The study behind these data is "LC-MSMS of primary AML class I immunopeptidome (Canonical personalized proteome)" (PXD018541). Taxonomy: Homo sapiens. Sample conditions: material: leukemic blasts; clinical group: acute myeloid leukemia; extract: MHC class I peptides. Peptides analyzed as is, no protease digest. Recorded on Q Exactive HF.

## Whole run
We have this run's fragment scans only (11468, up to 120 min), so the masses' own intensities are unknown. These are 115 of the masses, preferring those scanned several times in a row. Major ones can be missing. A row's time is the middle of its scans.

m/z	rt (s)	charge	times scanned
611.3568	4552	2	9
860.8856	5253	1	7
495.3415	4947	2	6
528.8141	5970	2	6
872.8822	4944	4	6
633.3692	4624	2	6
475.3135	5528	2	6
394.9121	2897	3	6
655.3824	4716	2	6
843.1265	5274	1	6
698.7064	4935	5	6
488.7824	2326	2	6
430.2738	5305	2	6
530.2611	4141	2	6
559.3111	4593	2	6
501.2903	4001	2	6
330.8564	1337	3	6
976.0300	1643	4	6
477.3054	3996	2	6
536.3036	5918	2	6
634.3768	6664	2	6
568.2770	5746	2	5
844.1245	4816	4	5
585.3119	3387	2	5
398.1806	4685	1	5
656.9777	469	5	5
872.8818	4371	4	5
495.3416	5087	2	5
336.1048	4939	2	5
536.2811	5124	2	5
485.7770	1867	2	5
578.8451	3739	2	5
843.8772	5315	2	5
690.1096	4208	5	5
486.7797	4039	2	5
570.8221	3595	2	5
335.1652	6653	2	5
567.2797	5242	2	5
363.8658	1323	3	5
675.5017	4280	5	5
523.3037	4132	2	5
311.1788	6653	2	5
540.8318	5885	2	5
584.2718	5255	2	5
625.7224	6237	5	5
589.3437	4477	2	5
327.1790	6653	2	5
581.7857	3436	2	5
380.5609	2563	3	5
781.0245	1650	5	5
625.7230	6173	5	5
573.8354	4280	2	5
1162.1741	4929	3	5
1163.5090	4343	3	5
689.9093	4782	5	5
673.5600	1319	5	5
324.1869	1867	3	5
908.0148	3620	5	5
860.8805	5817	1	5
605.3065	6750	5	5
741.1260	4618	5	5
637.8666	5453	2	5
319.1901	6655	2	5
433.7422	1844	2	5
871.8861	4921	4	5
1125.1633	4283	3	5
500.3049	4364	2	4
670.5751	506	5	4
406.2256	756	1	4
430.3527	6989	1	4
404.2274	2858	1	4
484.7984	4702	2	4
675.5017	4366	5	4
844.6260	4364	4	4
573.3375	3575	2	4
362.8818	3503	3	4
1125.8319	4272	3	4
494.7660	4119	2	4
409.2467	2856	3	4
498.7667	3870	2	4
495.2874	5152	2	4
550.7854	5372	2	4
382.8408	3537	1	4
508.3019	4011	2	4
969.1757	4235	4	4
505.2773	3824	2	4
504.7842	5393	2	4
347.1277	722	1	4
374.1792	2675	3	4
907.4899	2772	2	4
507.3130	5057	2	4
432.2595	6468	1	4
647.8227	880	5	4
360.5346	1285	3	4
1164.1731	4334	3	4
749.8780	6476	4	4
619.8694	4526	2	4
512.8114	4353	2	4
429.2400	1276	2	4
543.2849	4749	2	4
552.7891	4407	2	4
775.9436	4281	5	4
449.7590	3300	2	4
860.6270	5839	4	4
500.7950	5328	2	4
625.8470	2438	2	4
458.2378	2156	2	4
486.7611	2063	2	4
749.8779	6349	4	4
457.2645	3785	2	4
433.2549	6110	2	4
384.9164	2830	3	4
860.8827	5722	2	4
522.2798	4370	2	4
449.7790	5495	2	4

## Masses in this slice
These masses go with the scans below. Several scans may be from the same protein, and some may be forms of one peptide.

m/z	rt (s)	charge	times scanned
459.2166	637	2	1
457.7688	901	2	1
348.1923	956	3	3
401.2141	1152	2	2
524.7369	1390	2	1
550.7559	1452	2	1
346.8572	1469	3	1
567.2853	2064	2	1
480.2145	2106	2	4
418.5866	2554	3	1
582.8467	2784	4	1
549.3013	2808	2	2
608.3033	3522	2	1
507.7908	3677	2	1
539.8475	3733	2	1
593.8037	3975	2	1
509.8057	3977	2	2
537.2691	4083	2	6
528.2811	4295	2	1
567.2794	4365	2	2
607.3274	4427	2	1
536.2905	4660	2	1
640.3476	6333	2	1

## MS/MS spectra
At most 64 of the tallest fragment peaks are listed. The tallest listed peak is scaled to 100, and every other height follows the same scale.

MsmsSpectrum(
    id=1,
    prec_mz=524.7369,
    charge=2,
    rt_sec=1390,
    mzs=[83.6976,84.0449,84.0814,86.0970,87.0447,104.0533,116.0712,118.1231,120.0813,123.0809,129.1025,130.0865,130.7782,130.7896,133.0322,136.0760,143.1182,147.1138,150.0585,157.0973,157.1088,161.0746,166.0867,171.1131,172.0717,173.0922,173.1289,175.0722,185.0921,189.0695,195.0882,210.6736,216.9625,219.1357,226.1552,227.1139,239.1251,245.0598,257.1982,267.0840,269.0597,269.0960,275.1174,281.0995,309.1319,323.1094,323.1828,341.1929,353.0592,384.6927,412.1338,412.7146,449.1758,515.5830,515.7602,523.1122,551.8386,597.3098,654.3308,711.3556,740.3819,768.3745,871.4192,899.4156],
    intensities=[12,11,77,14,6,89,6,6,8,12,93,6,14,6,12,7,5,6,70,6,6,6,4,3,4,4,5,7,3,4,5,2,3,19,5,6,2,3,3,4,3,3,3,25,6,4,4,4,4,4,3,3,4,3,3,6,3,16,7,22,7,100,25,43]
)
Likeliest peptide: SPRQQGGGMM
Certainty: 99%
Source protein: AT-rich interactive domain-containing protein 1B (ARID1B, Q8NFD5)
What each peak is:
768.37 b8
104.05 imm(M)
150.06 y1
899.42 b9
281.10 y2
871.42 a9
711.36 b7
597.31 b5
84.04 imm(Q-NH3)
654.33 b6
740.38 a8
161.07 internal-GM-CO
157.10 a2
384.69 b8^2+
341.19 b3
172.07 internal-GGG
323.18 b3-H2O
189.07 internal-GM
185.09 b2

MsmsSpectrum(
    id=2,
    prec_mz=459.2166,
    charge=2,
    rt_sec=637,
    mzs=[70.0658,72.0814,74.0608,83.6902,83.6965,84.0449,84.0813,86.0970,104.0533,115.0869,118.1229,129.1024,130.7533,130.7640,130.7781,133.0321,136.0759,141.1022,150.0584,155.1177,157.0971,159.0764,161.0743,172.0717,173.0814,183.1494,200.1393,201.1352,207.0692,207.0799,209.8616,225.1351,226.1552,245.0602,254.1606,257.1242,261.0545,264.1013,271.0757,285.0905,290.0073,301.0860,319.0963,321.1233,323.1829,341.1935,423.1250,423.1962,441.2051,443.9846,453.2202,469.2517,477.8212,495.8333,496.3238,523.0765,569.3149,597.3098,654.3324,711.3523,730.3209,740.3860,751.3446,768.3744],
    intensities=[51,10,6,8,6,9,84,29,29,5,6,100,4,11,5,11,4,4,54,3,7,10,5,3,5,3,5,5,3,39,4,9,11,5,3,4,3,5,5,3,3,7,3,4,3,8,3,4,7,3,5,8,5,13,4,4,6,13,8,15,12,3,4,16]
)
Relative to scan 1, this peptide measures about 131.04 Da lighter. The peaks in common include scan 1's b3, b5, b6, b7, b8 and y1.
Likeliest peptide: SPRQQGGGM
Certainty: 99%
Source protein: AT-rich interactive domain-containing protein 1B (ARID1B, Q8NFD5)
What each peak is:
150.06 y1
70.07 imm(P)
207.08 y2
104.05 imm(M)
768.37 b8
711.35 b7
597.31 b5
84.04 imm(Q-NH3)
341.19 b3
654.33 b6
469.25 b4
157.10 a2
569.31 a5
264.10 y3
321.12 y4
751.34 b8-NH3
172.07 internal-GGG
323.18 b3-H2O

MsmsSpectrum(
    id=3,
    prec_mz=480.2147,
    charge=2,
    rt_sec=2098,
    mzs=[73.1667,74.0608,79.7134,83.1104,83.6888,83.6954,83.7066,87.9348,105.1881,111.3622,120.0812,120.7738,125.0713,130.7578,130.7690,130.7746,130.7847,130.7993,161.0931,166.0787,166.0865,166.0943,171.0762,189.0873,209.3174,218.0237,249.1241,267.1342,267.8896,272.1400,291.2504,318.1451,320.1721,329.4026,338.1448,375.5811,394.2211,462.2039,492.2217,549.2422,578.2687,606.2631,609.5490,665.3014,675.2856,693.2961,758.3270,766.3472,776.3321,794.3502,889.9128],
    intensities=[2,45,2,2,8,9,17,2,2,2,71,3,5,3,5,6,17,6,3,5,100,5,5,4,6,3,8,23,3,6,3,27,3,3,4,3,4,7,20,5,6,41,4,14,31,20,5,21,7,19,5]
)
Likeliest peptide: RYGDGGSTF
Certainty: 99%
Source protein: Heterogeneous nuclear ribonucleoprotein H (HNRNPH1, P31943)
What each peak is:
166.09 y1
120.08 imm(F)
74.06 imm(T)
606.26 b6
675.29 b7-H2O
267.13 y2
766.35 a8
492.22 b4
693.30 b7
794.35 b8
665.30 a7
249.12 y2-H2O
776.33 b8-H2O
578.27 a6
171.08 internal-ST-H2O
549.24 b5
189.09 internal-ST
338.14 b7-H2O^2+
320.17 b2
161.09 internal-ST-CO

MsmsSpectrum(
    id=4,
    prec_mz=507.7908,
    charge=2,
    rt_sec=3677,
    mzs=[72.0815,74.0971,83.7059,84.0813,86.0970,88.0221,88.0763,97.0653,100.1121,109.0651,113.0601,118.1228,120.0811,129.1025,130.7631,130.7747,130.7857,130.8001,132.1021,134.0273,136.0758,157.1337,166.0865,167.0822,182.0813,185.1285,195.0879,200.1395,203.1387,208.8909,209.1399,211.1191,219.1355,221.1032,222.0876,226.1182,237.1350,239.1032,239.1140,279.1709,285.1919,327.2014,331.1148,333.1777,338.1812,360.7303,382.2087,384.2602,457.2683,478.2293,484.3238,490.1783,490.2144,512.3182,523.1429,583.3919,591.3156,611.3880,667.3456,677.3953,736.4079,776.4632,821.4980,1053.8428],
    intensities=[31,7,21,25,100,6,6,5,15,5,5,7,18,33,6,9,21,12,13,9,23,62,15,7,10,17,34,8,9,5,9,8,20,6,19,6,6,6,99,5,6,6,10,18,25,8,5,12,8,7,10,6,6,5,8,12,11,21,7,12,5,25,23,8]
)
Likeliest peptide: THVGKVNIF
Certainty: 98%
Source protein: Superkiller complex protein 8 (SKIC8, Q9GZS3)
What each peak is:
86.10 imm(L/I)
239.11 b2
72.08 imm(V)
84.08 imm(K-NH3)
776.46 y7
338.18 b3
120.08 imm(F)
166.09 y1
384.26 internal-VGKV
677.40 y6
211.12 a2
457.27 y8^2+
221.10 b2-H2O
327.20 internal-VNI
285.19 internal-VGK
279.17 y2
736.41 b7

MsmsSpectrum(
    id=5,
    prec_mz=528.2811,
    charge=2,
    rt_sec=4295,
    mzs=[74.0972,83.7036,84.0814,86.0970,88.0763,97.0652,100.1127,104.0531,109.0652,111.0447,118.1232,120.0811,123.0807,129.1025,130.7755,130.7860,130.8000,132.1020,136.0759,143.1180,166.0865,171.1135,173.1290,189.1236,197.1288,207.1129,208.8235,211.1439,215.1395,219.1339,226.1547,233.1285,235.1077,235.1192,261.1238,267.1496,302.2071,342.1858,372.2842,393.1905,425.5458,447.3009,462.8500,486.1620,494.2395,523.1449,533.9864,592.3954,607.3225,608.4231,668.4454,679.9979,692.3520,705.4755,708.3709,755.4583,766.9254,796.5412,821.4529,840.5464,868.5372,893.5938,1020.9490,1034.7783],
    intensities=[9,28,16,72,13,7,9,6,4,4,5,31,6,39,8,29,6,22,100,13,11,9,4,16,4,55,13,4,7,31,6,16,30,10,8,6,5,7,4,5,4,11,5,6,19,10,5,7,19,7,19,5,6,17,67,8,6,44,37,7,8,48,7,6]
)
Likeliest peptide: AYLTLTSRM
Certainty: 99%
Source protein: Telomere-associated protein RIF1 (RIF1, Q5UIP0)
What each peak is:
136.08 imm(Y)
86.10 imm(L/I)
708.37 y6
207.11 a2
821.45 y7
235.11 b2
494.24 y4
607.32 y5
104.05 imm(M)
393.19 y3

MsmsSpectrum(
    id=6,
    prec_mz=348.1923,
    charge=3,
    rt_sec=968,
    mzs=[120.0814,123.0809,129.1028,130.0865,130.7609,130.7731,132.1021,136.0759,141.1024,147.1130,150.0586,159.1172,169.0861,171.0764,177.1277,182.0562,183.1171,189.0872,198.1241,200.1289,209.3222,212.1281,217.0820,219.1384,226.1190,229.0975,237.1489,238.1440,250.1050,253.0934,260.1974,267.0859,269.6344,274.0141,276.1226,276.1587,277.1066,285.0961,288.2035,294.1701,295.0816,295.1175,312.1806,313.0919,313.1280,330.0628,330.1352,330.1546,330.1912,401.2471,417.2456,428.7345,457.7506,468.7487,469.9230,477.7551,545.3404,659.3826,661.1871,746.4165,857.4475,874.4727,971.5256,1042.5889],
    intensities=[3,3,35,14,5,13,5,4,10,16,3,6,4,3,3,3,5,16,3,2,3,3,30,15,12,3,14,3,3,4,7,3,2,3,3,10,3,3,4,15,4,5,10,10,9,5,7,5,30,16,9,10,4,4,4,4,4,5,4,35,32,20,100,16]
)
Likeliest peptide: APQSNKERL
Certainty: 99%
Source protein: Nuclear pore complex protein Nup93 (NUP93, Q8N1F7)
What each peak is:
971.53 y8
746.42 y6
857.45 y7-NH3
330.19 y5^2+
874.47 y7
226.12 internal-PQ
141.10 a2
428.73 y7-H2O^2+
417.25 y3
132.10 y1
659.38 y5
477.76 y8-NH3^2+
545.34 y4
288.20 y2
198.12 internal-PQ-CO

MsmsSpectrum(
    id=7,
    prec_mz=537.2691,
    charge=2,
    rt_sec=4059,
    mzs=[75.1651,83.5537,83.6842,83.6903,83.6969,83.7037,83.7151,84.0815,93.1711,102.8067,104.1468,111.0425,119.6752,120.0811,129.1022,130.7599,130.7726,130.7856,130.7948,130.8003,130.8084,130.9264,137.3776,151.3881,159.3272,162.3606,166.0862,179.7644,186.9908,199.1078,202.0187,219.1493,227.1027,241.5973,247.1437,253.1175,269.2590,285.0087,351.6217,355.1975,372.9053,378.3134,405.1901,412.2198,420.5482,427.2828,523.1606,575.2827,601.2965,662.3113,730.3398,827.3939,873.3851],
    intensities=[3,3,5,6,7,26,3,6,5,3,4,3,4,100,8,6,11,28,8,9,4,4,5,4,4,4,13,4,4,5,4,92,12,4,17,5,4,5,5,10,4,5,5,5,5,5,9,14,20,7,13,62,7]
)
Likeliest peptide: VFPEKGYSF
Certainty: 99%
Source protein: Nucleolysin TIAR (TIAL1, Q01085)
What each peak is:
120.08 imm(F)
219.15 a2
827.39 y7
601.30 y5
247.14 b2
575.28 internal-PEKGY
166.09 y1
730.34 y6
227.10 internal-PE
355.20 internal-PEK
662.31 internal-PEKGYS
84.08 imm(K-NH3)
405.19 y7-H2O^2+
253.12 y2
412.22 internal-PEKG
199.11 internal-PE-CO

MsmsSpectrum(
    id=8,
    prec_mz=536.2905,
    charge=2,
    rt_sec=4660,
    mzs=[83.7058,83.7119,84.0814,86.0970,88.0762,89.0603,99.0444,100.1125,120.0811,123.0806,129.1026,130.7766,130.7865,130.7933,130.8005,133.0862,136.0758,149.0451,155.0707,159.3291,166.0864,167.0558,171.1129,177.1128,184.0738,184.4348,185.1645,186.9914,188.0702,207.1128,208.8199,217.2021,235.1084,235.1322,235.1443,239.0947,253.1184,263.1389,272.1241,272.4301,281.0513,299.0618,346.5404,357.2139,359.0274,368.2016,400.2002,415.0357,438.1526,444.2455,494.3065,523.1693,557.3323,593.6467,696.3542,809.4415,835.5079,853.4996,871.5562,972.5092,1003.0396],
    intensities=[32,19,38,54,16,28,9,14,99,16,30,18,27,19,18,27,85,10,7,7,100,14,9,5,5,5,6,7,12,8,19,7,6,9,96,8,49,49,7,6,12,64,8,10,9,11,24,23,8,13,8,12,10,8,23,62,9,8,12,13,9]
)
Likeliest peptide: VYIKDLSSF
Certainty: 99%
Source protein: Kinesin-like protein KIF3C (KIF3C, O14782)
What each peak is:
166.09 y1
120.08 imm(F)
235.14 a2
136.08 imm(Y)
809.44 y7
86.10 imm(L/I)
263.14 b2
253.12 y2
84.08 imm(K-NH3)
696.35 y6
444.25 internal-KDLS
972.51 y8
357.21 internal-IKD
235.11 y2-H2O

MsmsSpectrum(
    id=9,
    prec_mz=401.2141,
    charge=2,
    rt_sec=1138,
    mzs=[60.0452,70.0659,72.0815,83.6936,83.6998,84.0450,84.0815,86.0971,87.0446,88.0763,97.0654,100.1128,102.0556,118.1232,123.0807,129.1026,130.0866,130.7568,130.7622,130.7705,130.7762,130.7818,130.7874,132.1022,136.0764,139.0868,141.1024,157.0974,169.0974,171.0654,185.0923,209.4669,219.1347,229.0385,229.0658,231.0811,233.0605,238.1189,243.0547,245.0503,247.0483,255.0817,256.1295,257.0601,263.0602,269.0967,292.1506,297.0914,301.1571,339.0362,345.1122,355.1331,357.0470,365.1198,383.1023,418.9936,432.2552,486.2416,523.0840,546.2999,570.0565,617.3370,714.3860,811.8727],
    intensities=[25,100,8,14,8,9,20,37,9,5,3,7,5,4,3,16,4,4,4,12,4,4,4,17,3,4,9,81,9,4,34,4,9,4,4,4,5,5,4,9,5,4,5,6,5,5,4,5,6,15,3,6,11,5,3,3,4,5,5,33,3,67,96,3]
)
Likeliest peptide: SPANRGSL
Certainty: 99%
Source protein: Dedicator of cytokinesis protein 11 (DOCK11, Q5JSL3)
What each peak is:
70.07 imm(P)
714.39 y7
157.10 a2
617.34 y6
86.10 imm(L/I)
185.09 b2
546.30 y5
60.05 a1
132.10 y1
141.10 internal-PA-CO
219.13 y2
169.10 internal-PA
256.13 b3
238.12 b3-H2O
432.26 y4
292.15 b6^2+

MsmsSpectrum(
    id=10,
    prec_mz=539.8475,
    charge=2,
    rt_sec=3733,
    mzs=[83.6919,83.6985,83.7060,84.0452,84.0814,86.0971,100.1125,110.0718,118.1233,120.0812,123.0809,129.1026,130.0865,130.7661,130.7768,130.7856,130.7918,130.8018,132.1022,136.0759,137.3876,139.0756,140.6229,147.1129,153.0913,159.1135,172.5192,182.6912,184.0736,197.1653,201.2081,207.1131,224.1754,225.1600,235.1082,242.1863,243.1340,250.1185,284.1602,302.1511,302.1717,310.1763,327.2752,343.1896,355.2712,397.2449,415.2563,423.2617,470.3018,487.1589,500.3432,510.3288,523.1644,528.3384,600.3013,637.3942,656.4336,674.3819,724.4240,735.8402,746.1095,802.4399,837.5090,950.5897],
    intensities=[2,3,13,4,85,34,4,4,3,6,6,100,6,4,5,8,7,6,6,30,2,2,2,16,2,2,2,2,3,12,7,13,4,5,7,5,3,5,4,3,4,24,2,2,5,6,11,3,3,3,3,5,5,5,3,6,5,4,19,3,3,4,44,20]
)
Likeliest peptide: KLISTLIYK
Certainty: 99%
Source protein: Exportin-1 (XPO1, O14980)
What each peak is:
129.10 y1-H2O
84.08 imm(K-NH3)
837.51 y7
86.10 imm(L/I)
136.08 imm(Y)
310.18 y2
950.59 y8
724.42 y6
147.11 y1
415.26 internal-LIST
637.39 y5
130.09 y1-NH3
225.16 b2-NH3
355.27 b3
656.43 b6
242.19 b2
284.16 internal-IST-H2O
224.18 b2-H2O
302.17 internal-IST
423.26 y3
327.28 a3

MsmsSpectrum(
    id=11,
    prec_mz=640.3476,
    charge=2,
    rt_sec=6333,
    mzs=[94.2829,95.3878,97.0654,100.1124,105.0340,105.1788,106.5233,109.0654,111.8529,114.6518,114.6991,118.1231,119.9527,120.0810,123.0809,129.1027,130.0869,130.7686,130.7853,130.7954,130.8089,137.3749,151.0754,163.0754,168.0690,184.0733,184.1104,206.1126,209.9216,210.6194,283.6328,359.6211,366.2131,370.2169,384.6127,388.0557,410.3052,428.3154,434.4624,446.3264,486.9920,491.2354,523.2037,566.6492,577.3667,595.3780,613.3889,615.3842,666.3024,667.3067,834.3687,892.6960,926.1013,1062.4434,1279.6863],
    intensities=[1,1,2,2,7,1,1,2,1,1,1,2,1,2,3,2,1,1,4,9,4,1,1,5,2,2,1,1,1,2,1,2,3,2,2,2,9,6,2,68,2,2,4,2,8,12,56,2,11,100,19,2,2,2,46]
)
Likeliest peptide: no peptide assigned

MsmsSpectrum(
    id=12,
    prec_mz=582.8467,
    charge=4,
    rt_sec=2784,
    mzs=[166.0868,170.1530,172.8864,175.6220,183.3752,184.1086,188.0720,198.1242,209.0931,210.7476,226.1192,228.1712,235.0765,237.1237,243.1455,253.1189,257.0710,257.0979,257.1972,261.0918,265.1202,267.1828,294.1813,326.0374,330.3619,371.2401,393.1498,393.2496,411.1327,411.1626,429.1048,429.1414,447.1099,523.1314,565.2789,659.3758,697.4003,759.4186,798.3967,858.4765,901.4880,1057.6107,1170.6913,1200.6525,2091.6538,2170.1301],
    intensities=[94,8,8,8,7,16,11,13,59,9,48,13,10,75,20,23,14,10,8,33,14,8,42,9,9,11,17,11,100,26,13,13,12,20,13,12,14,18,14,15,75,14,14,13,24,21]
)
Likeliest peptide: NKKGAKQQKFIKAVTHQVKF
Certainty: 99%
Source protein: Zinc finger CCCH domain-containing protein 15 (ZC3H15, Q8WU90)
What each peak is:
166.09 y1
226.12 b2-NH3
294.18 y2
243.15 b2
759.42 y6
858.48 y7
1170.69 y10
1057.61 y9
659.38 y11^2+
371.24 b3
393.25 y3

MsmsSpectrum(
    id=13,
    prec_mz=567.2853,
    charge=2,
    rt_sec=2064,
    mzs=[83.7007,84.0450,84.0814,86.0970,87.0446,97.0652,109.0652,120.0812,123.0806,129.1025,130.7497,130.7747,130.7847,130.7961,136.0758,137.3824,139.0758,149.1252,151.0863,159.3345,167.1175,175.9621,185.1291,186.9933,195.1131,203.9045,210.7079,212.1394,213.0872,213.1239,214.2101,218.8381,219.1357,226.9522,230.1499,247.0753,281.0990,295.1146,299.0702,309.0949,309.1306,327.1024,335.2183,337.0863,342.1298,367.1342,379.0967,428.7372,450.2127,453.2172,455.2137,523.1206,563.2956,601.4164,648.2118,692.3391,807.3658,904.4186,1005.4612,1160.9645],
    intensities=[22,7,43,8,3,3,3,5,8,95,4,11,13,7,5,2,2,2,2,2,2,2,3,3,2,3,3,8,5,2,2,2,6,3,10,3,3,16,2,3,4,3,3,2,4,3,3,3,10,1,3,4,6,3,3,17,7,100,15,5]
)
Likeliest peptide: KTPDEIMSGR
Certainty: 99%
Source protein: Transcription factor ETV6 (ETV6, P41212)
What each peak is:
904.42 y8
84.08 imm(K-NH3)
692.34 y6
1005.46 y9
450.21 y4
230.15 b2
86.10 imm(L/I)
212.14 b2-H2O
807.37 y7
84.05 imm(E-H2O)
563.30 y5
342.13 internal-PDE
455.21 internal-PDEI
213.12 b2-NH3

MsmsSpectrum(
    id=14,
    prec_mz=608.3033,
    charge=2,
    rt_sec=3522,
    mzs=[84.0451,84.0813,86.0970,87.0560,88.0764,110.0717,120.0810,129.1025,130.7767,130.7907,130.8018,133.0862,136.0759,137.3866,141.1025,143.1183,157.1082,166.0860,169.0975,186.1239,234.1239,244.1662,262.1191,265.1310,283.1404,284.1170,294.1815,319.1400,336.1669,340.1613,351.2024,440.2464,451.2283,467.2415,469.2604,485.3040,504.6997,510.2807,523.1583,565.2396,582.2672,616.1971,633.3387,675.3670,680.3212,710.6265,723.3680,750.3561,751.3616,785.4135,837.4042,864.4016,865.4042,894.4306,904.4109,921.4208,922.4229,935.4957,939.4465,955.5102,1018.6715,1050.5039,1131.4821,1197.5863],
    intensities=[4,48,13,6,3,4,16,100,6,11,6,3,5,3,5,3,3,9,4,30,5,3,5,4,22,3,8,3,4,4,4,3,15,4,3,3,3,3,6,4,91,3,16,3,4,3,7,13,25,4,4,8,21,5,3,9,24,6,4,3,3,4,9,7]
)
Likeliest peptide: EYSLDTRGKF
Certainty: 85%
Source protein: Superkiller complex protein 8 (SKIC8, Q9GZS3)
What each peak is:
84.08 imm(K-NH3)
922.42 b8
865.40 b7
120.08 imm(F)
86.10 imm(L/I)
166.09 y1
294.18 y2
723.37 y6
136.08 imm(Y)
894.43 a8
837.40 a7
351.20 y3
84.05 imm(E-H2O)
904.41 b8-H2O
Probable second peptide in the scan: RYFDPANGKF, 2+, precursor 607.80. Ions: b3 467.24, b4 582.27, y6 633.34, b6 750.36, b7 864.40, b8 921.42

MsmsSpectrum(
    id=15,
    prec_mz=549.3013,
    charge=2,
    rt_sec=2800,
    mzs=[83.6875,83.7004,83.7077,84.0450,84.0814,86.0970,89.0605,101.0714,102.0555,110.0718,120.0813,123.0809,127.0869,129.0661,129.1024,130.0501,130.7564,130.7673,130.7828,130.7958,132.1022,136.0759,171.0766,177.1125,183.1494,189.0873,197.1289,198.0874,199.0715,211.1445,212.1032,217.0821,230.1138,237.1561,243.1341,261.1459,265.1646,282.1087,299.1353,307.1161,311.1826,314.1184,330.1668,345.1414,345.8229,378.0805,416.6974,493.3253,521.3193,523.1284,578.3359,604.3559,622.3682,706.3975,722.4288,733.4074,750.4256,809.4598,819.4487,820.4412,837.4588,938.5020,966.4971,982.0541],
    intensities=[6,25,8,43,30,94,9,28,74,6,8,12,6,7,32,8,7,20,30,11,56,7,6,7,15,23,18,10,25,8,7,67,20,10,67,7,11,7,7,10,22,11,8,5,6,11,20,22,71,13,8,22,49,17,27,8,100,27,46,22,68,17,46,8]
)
Likeliest peptide: GPRPITQSEL
Certainty: 99%
Source protein: Ubiquitin-like protein 7 (UBL7, Q96S82)
What each peak is:
750.43 b7
86.10 imm(L/I)
102.06 imm(E)
521.32 b5
837.46 b8
217.08 internal-SE
243.13 y2-H2O
132.10 y1
622.37 b6
819.45 b8-H2O
966.50 b9
84.05 imm(E-H2O)
101.07 imm(Q)
722.43 a7
809.46 a8
199.07 internal-SE-H2O
189.09 internal-SE-CO
311.18 b3
493.33 a5
604.36 b6-H2O
230.11 internal-TQ
938.50 a9
183.15 internal-PI-CO
330.17 y3-H2O
211.14 internal-PI
261.15 y2
212.10 internal-TQ-H2O
127.09 a2
345.14 internal-QSE

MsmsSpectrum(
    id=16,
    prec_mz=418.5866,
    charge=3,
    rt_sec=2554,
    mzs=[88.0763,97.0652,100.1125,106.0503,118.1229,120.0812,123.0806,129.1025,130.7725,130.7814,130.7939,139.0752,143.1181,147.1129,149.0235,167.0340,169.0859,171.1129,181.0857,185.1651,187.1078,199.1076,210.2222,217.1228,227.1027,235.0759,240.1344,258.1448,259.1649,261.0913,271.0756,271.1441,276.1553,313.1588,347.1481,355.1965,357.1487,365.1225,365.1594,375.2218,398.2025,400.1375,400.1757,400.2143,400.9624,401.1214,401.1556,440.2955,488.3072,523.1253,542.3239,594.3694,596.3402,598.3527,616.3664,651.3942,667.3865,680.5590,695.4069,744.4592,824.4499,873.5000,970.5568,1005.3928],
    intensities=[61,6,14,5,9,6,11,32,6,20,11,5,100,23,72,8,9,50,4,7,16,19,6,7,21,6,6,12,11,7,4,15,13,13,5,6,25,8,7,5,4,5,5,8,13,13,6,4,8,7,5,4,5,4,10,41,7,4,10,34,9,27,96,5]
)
Likeliest peptide: AVIPEKQLVEK
Certainty: 99%
Source protein: Zinc finger protein 292 (ZNF292, O60281)
What each peak is:
143.12 a2
970.56 y8
171.11 b2
744.46 y6
129.10 y1-H2O
873.50 y7
147.11 y1
276.16 y2
258.14 y2-H2O
695.41 internal-PEKQLV
616.37 y5
488.31 y4
355.20 internal-PEK
375.22 y3
542.32 y9^2+
596.34 internal-PEKQL
598.35 y5-H2O

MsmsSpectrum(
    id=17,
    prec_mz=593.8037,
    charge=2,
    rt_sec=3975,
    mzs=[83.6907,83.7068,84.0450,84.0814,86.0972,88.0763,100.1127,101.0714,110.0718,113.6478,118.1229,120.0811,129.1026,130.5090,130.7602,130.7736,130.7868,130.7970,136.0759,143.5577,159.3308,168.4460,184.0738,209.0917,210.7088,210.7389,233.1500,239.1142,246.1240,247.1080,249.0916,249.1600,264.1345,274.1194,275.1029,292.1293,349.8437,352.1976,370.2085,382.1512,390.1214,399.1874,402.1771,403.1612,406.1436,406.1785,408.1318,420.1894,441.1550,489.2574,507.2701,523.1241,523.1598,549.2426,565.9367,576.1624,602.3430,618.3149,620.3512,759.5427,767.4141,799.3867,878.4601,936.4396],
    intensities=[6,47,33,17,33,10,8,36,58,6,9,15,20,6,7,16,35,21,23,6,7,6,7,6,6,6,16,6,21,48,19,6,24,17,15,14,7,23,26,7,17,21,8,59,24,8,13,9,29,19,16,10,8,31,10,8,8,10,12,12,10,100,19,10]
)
Likeliest peptide: QYQFLHHTL
Certainty: 99%
Source protein: Tyrosine-protein phosphatase non-receptor type 7 (PTPN7, P35236)
What each peak is:
799.39 b6-H2O
403.16 b3-NH3
110.07 imm(H)
101.07 a1
84.05 imm(Q-NH3)
86.10 imm(L/I)
549.24 b4-H2O
370.21 y3
264.13 a2
352.20 y3-H2O
136.08 imm(Y)
489.26 y4-H2O
878.46 y7-NH3
274.12 b2-H2O
233.15 y2
507.27 y4
120.08 imm(F)
275.10 b2-NH3
292.13 b2
620.35 y5
767.41 y6
936.44 b7-H2O
420.19 b3
602.34 y5-H2O
402.18 b3-H2O
239.11 internal-HT

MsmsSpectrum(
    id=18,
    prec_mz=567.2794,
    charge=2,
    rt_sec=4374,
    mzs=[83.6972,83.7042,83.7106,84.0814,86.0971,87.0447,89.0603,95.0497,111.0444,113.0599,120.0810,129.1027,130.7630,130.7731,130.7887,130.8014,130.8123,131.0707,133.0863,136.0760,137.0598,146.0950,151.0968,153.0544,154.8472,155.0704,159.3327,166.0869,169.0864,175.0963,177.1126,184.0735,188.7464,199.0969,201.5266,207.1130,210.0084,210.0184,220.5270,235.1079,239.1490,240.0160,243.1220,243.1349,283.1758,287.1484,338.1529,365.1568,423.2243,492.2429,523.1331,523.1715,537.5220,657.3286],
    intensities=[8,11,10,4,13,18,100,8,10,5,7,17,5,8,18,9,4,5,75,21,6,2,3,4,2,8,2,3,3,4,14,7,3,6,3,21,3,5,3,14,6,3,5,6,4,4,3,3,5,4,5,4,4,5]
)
Likeliest peptide: AYLEAYKEF
Certainty: 95%
Source protein: Ethanolamine kinase 1 (ETNK1, Q9HBU6)
What each peak is:
207.11 a2
136.08 imm(Y)
235.11 b2
86.10 imm(L/I)
120.08 imm(F)
657.33 y5
423.22 y3
84.08 imm(K-NH3)
166.09 y1

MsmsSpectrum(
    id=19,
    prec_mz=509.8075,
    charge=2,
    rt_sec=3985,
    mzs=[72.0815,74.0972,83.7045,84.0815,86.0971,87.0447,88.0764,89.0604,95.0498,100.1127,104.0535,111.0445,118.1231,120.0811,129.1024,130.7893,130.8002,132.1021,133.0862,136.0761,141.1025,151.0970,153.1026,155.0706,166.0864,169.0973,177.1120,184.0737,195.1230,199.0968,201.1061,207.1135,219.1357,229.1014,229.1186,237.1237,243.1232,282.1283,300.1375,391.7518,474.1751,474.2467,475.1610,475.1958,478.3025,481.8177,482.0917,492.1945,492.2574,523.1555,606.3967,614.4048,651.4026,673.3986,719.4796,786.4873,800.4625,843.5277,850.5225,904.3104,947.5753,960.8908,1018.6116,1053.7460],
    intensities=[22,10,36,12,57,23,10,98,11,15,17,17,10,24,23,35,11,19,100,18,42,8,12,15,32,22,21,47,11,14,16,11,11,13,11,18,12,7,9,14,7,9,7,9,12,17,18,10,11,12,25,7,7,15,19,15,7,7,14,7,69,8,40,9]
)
Likeliest peptide: APMIKKIAF
Certainty: 99%
Source protein: Telomere-associated protein RIF1 (RIF1, Q5UIP0)
What each peak is:
947.58 y8
86.10 imm(L/I)
141.10 a2
1018.61 parent
166.09 y1
606.40 y5
120.08 imm(F)
169.10 b2
719.48 y6
237.12 y2
104.05 imm(M)
850.52 y7
391.75 b7^2+
478.30 y4
84.08 imm(K-NH3)
300.14 b3
651.40 b6-H2O
282.13 b3-H2O

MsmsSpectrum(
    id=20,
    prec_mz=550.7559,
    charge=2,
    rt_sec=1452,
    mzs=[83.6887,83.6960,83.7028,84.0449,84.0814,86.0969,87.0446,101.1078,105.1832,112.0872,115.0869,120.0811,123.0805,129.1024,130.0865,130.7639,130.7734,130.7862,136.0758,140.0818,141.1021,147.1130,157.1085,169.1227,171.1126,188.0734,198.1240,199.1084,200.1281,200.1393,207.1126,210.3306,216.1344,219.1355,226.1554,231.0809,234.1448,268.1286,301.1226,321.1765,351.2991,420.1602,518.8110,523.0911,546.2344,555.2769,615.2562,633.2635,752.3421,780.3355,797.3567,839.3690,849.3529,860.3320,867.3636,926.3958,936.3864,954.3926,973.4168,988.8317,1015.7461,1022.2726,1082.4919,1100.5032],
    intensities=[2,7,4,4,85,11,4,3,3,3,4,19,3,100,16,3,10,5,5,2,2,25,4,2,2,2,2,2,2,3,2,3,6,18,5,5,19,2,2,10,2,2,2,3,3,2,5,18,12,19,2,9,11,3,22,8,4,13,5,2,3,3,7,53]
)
Likeliest peptide: RMEESFSSK
Certainty: 99%
Source protein: Lamina-associated polypeptide 2, isoforms beta/gamma (TMPO, P42167)
What each peak is:
129.10 y1-H2O
84.08 imm(K-NH3)
1100.50 parent
147.11 y1
867.36 b7
780.34 b6
120.08 imm(F)
234.14 y2
633.26 b5
130.09 y1-NH3
954.39 b8
752.34 a6
849.35 b7-H2O
321.18 y3
839.37 a7
926.40 y8-H2O
216.13 y2-H2O
615.26 b5-H2O
84.04 imm(E-H2O)
936.39 b8-H2O
101.11 imm(K)
546.23 b4
112.09 imm(R-NH3)
555.28 y5

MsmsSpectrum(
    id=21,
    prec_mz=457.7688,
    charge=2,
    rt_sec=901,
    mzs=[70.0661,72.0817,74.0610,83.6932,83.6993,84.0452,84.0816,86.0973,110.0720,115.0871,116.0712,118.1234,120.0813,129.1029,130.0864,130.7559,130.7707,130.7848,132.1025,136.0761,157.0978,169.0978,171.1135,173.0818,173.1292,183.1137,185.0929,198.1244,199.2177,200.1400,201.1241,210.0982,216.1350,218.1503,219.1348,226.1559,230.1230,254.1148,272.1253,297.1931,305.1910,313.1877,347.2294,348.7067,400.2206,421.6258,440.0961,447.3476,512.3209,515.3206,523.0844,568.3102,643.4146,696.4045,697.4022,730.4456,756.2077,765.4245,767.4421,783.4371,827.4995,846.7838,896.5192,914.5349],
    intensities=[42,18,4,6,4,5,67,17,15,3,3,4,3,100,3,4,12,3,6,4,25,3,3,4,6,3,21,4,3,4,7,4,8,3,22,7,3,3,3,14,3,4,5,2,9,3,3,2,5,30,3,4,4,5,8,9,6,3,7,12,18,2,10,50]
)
Likeliest peptide: SPSKPAKSL
Certainty: 99%
Source protein: Vacuolar fusion protein CCZ1 homolog (CCZ1, P86791)
What each peak is:
84.08 imm(K-NH3)
914.53 parent
70.07 imm(P)
515.32 y5
157.10 a2
219.13 y2
185.09 b2
827.50 y8
86.10 imm(L/I)
297.19 internal-KPA
783.44 b8
400.22 b4
730.45 y7
201.12 y2-H2O
132.10 y1
347.23 y3
696.40 b7
313.19 internal-PSK
568.31 b6
643.41 y6
272.13 b3
765.42 b8-H2O
254.11 b3-H2O
348.71 b7^2+

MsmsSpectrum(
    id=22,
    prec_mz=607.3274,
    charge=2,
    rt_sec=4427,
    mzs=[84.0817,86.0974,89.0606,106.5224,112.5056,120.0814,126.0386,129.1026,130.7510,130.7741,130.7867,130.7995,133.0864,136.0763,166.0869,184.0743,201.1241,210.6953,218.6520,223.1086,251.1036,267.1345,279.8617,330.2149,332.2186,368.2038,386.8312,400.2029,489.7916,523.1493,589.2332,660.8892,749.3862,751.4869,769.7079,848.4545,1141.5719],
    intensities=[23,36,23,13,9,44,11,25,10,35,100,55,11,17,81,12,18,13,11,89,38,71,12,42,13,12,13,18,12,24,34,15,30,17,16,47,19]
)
Likeliest peptide: SYLEKQVVTF
Certainty: 99%
Source protein: Tetratricopeptide repeat protein 27 (TTC27, Q6P3X3)
What each peak is:
223.11 a2
166.09 y1
267.13 y2
848.45 b7
120.08 imm(F)
251.10 b2
86.10 imm(L/I)
749.39 b6
84.08 imm(K-NH3)
201.12 internal-VT
136.08 imm(Y)

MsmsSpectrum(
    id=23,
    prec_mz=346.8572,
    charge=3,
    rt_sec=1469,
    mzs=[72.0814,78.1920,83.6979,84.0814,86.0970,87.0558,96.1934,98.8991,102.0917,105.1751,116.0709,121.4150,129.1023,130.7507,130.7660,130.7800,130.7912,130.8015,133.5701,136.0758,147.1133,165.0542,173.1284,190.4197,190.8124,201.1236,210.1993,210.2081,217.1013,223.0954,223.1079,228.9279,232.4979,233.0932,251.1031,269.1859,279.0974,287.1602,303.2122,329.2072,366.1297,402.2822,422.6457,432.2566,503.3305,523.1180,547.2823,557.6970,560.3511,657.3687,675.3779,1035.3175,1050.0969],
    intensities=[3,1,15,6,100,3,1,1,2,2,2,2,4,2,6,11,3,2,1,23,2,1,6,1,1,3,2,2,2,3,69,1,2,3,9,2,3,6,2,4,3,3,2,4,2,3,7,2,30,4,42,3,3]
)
Likeliest peptide: ISYDGTVRK
Certainty: 99%
Source protein: T cell receptor gamma variable 9 (TRGV9, Q99603)
What each peak is:
86.10 imm(L/I)
223.11 internal-SY-CO
675.38 y6
560.35 y5
136.08 imm(Y)
251.10 internal-SY
84.08 imm(K-NH3)
173.13 a2
657.37 y6-H2O
129.10 y1-H2O
72.08 imm(V)
279.10 internal-YD
366.13 internal-SYD
402.28 y3
233.09 internal-SY-H2O
201.12 b2
303.21 y2
503.33 y4
147.11 y1

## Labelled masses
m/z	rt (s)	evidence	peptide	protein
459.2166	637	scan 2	SPRQQGGGM	ARID1B
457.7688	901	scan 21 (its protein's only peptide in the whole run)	SPSKPAKSL	CCZ1 (rests on one peptide)
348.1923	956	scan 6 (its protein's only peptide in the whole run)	APQSNKERL	NUP93 (rests on one peptide)
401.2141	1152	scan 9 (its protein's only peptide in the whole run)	SPANRGSL	DOCK11 (rests on one peptide)
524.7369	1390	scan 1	SPRQQGGGMM	ARID1B
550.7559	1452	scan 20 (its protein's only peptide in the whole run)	RMEESFSSK	TMPO (rests on one peptide)
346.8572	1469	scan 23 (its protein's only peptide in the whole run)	ISYDGTVRK	TRGV9 (rests on one peptide)
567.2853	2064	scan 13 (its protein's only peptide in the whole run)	KTPDEIMSGR	ETV6 (rests on one peptide)
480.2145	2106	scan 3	RYGDGGSTF	HNRNPH1
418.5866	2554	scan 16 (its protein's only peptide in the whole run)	AVIPEKQLVEK	ZNF292 (rests on one peptide)
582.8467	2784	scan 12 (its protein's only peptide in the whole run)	NKKGAKQQKFIKAVTHQVKF	ZC3H15 (rests on one peptide)
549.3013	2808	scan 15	GPRPITQSEL	UBL7
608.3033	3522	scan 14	EYSLDTRGKF	SKIC8
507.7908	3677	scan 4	THVGKVNIF	SKIC8
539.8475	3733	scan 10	KLISTLIYK	XPO1
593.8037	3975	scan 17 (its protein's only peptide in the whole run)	QYQFLHHTL	PTPN7 (rests on one peptide)
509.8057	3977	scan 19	APMIKKIAF	RIF1
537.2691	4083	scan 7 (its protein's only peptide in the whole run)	VFPEKGYSF	TIAL1 (rests on one peptide)
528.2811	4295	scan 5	AYLTLTSRM	RIF1
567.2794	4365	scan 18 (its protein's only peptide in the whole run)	AYLEAYKEF	ETNK1 (rests on one peptide)
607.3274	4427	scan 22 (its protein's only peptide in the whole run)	SYLEKQVVTF	TTC27 (rests on one peptide)
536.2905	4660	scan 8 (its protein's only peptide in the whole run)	VYIKDLSSF	KIF3C (rests on one peptide)
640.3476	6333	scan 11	unassigned	-

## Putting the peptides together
- Scans 1 and 2: 2 peptides of AT-rich interactive domain-containing protein 1B (ARID1B, Q8NFD5). These scans cover residues 453-462 of its 2319 residues.
- Scans 4 and 14: 2 peptides of Superkiller complex protein 8 (SKIC8, Q9GZS3). These scans cover residues 125-133 and 141-150 of its 305 residues.
- Scans 5 and 19: 2 peptides of Telomere-associated protein RIF1 (RIF1, Q5UIP0). These scans cover residues 29-37 and 286-294 of its 2472 residues.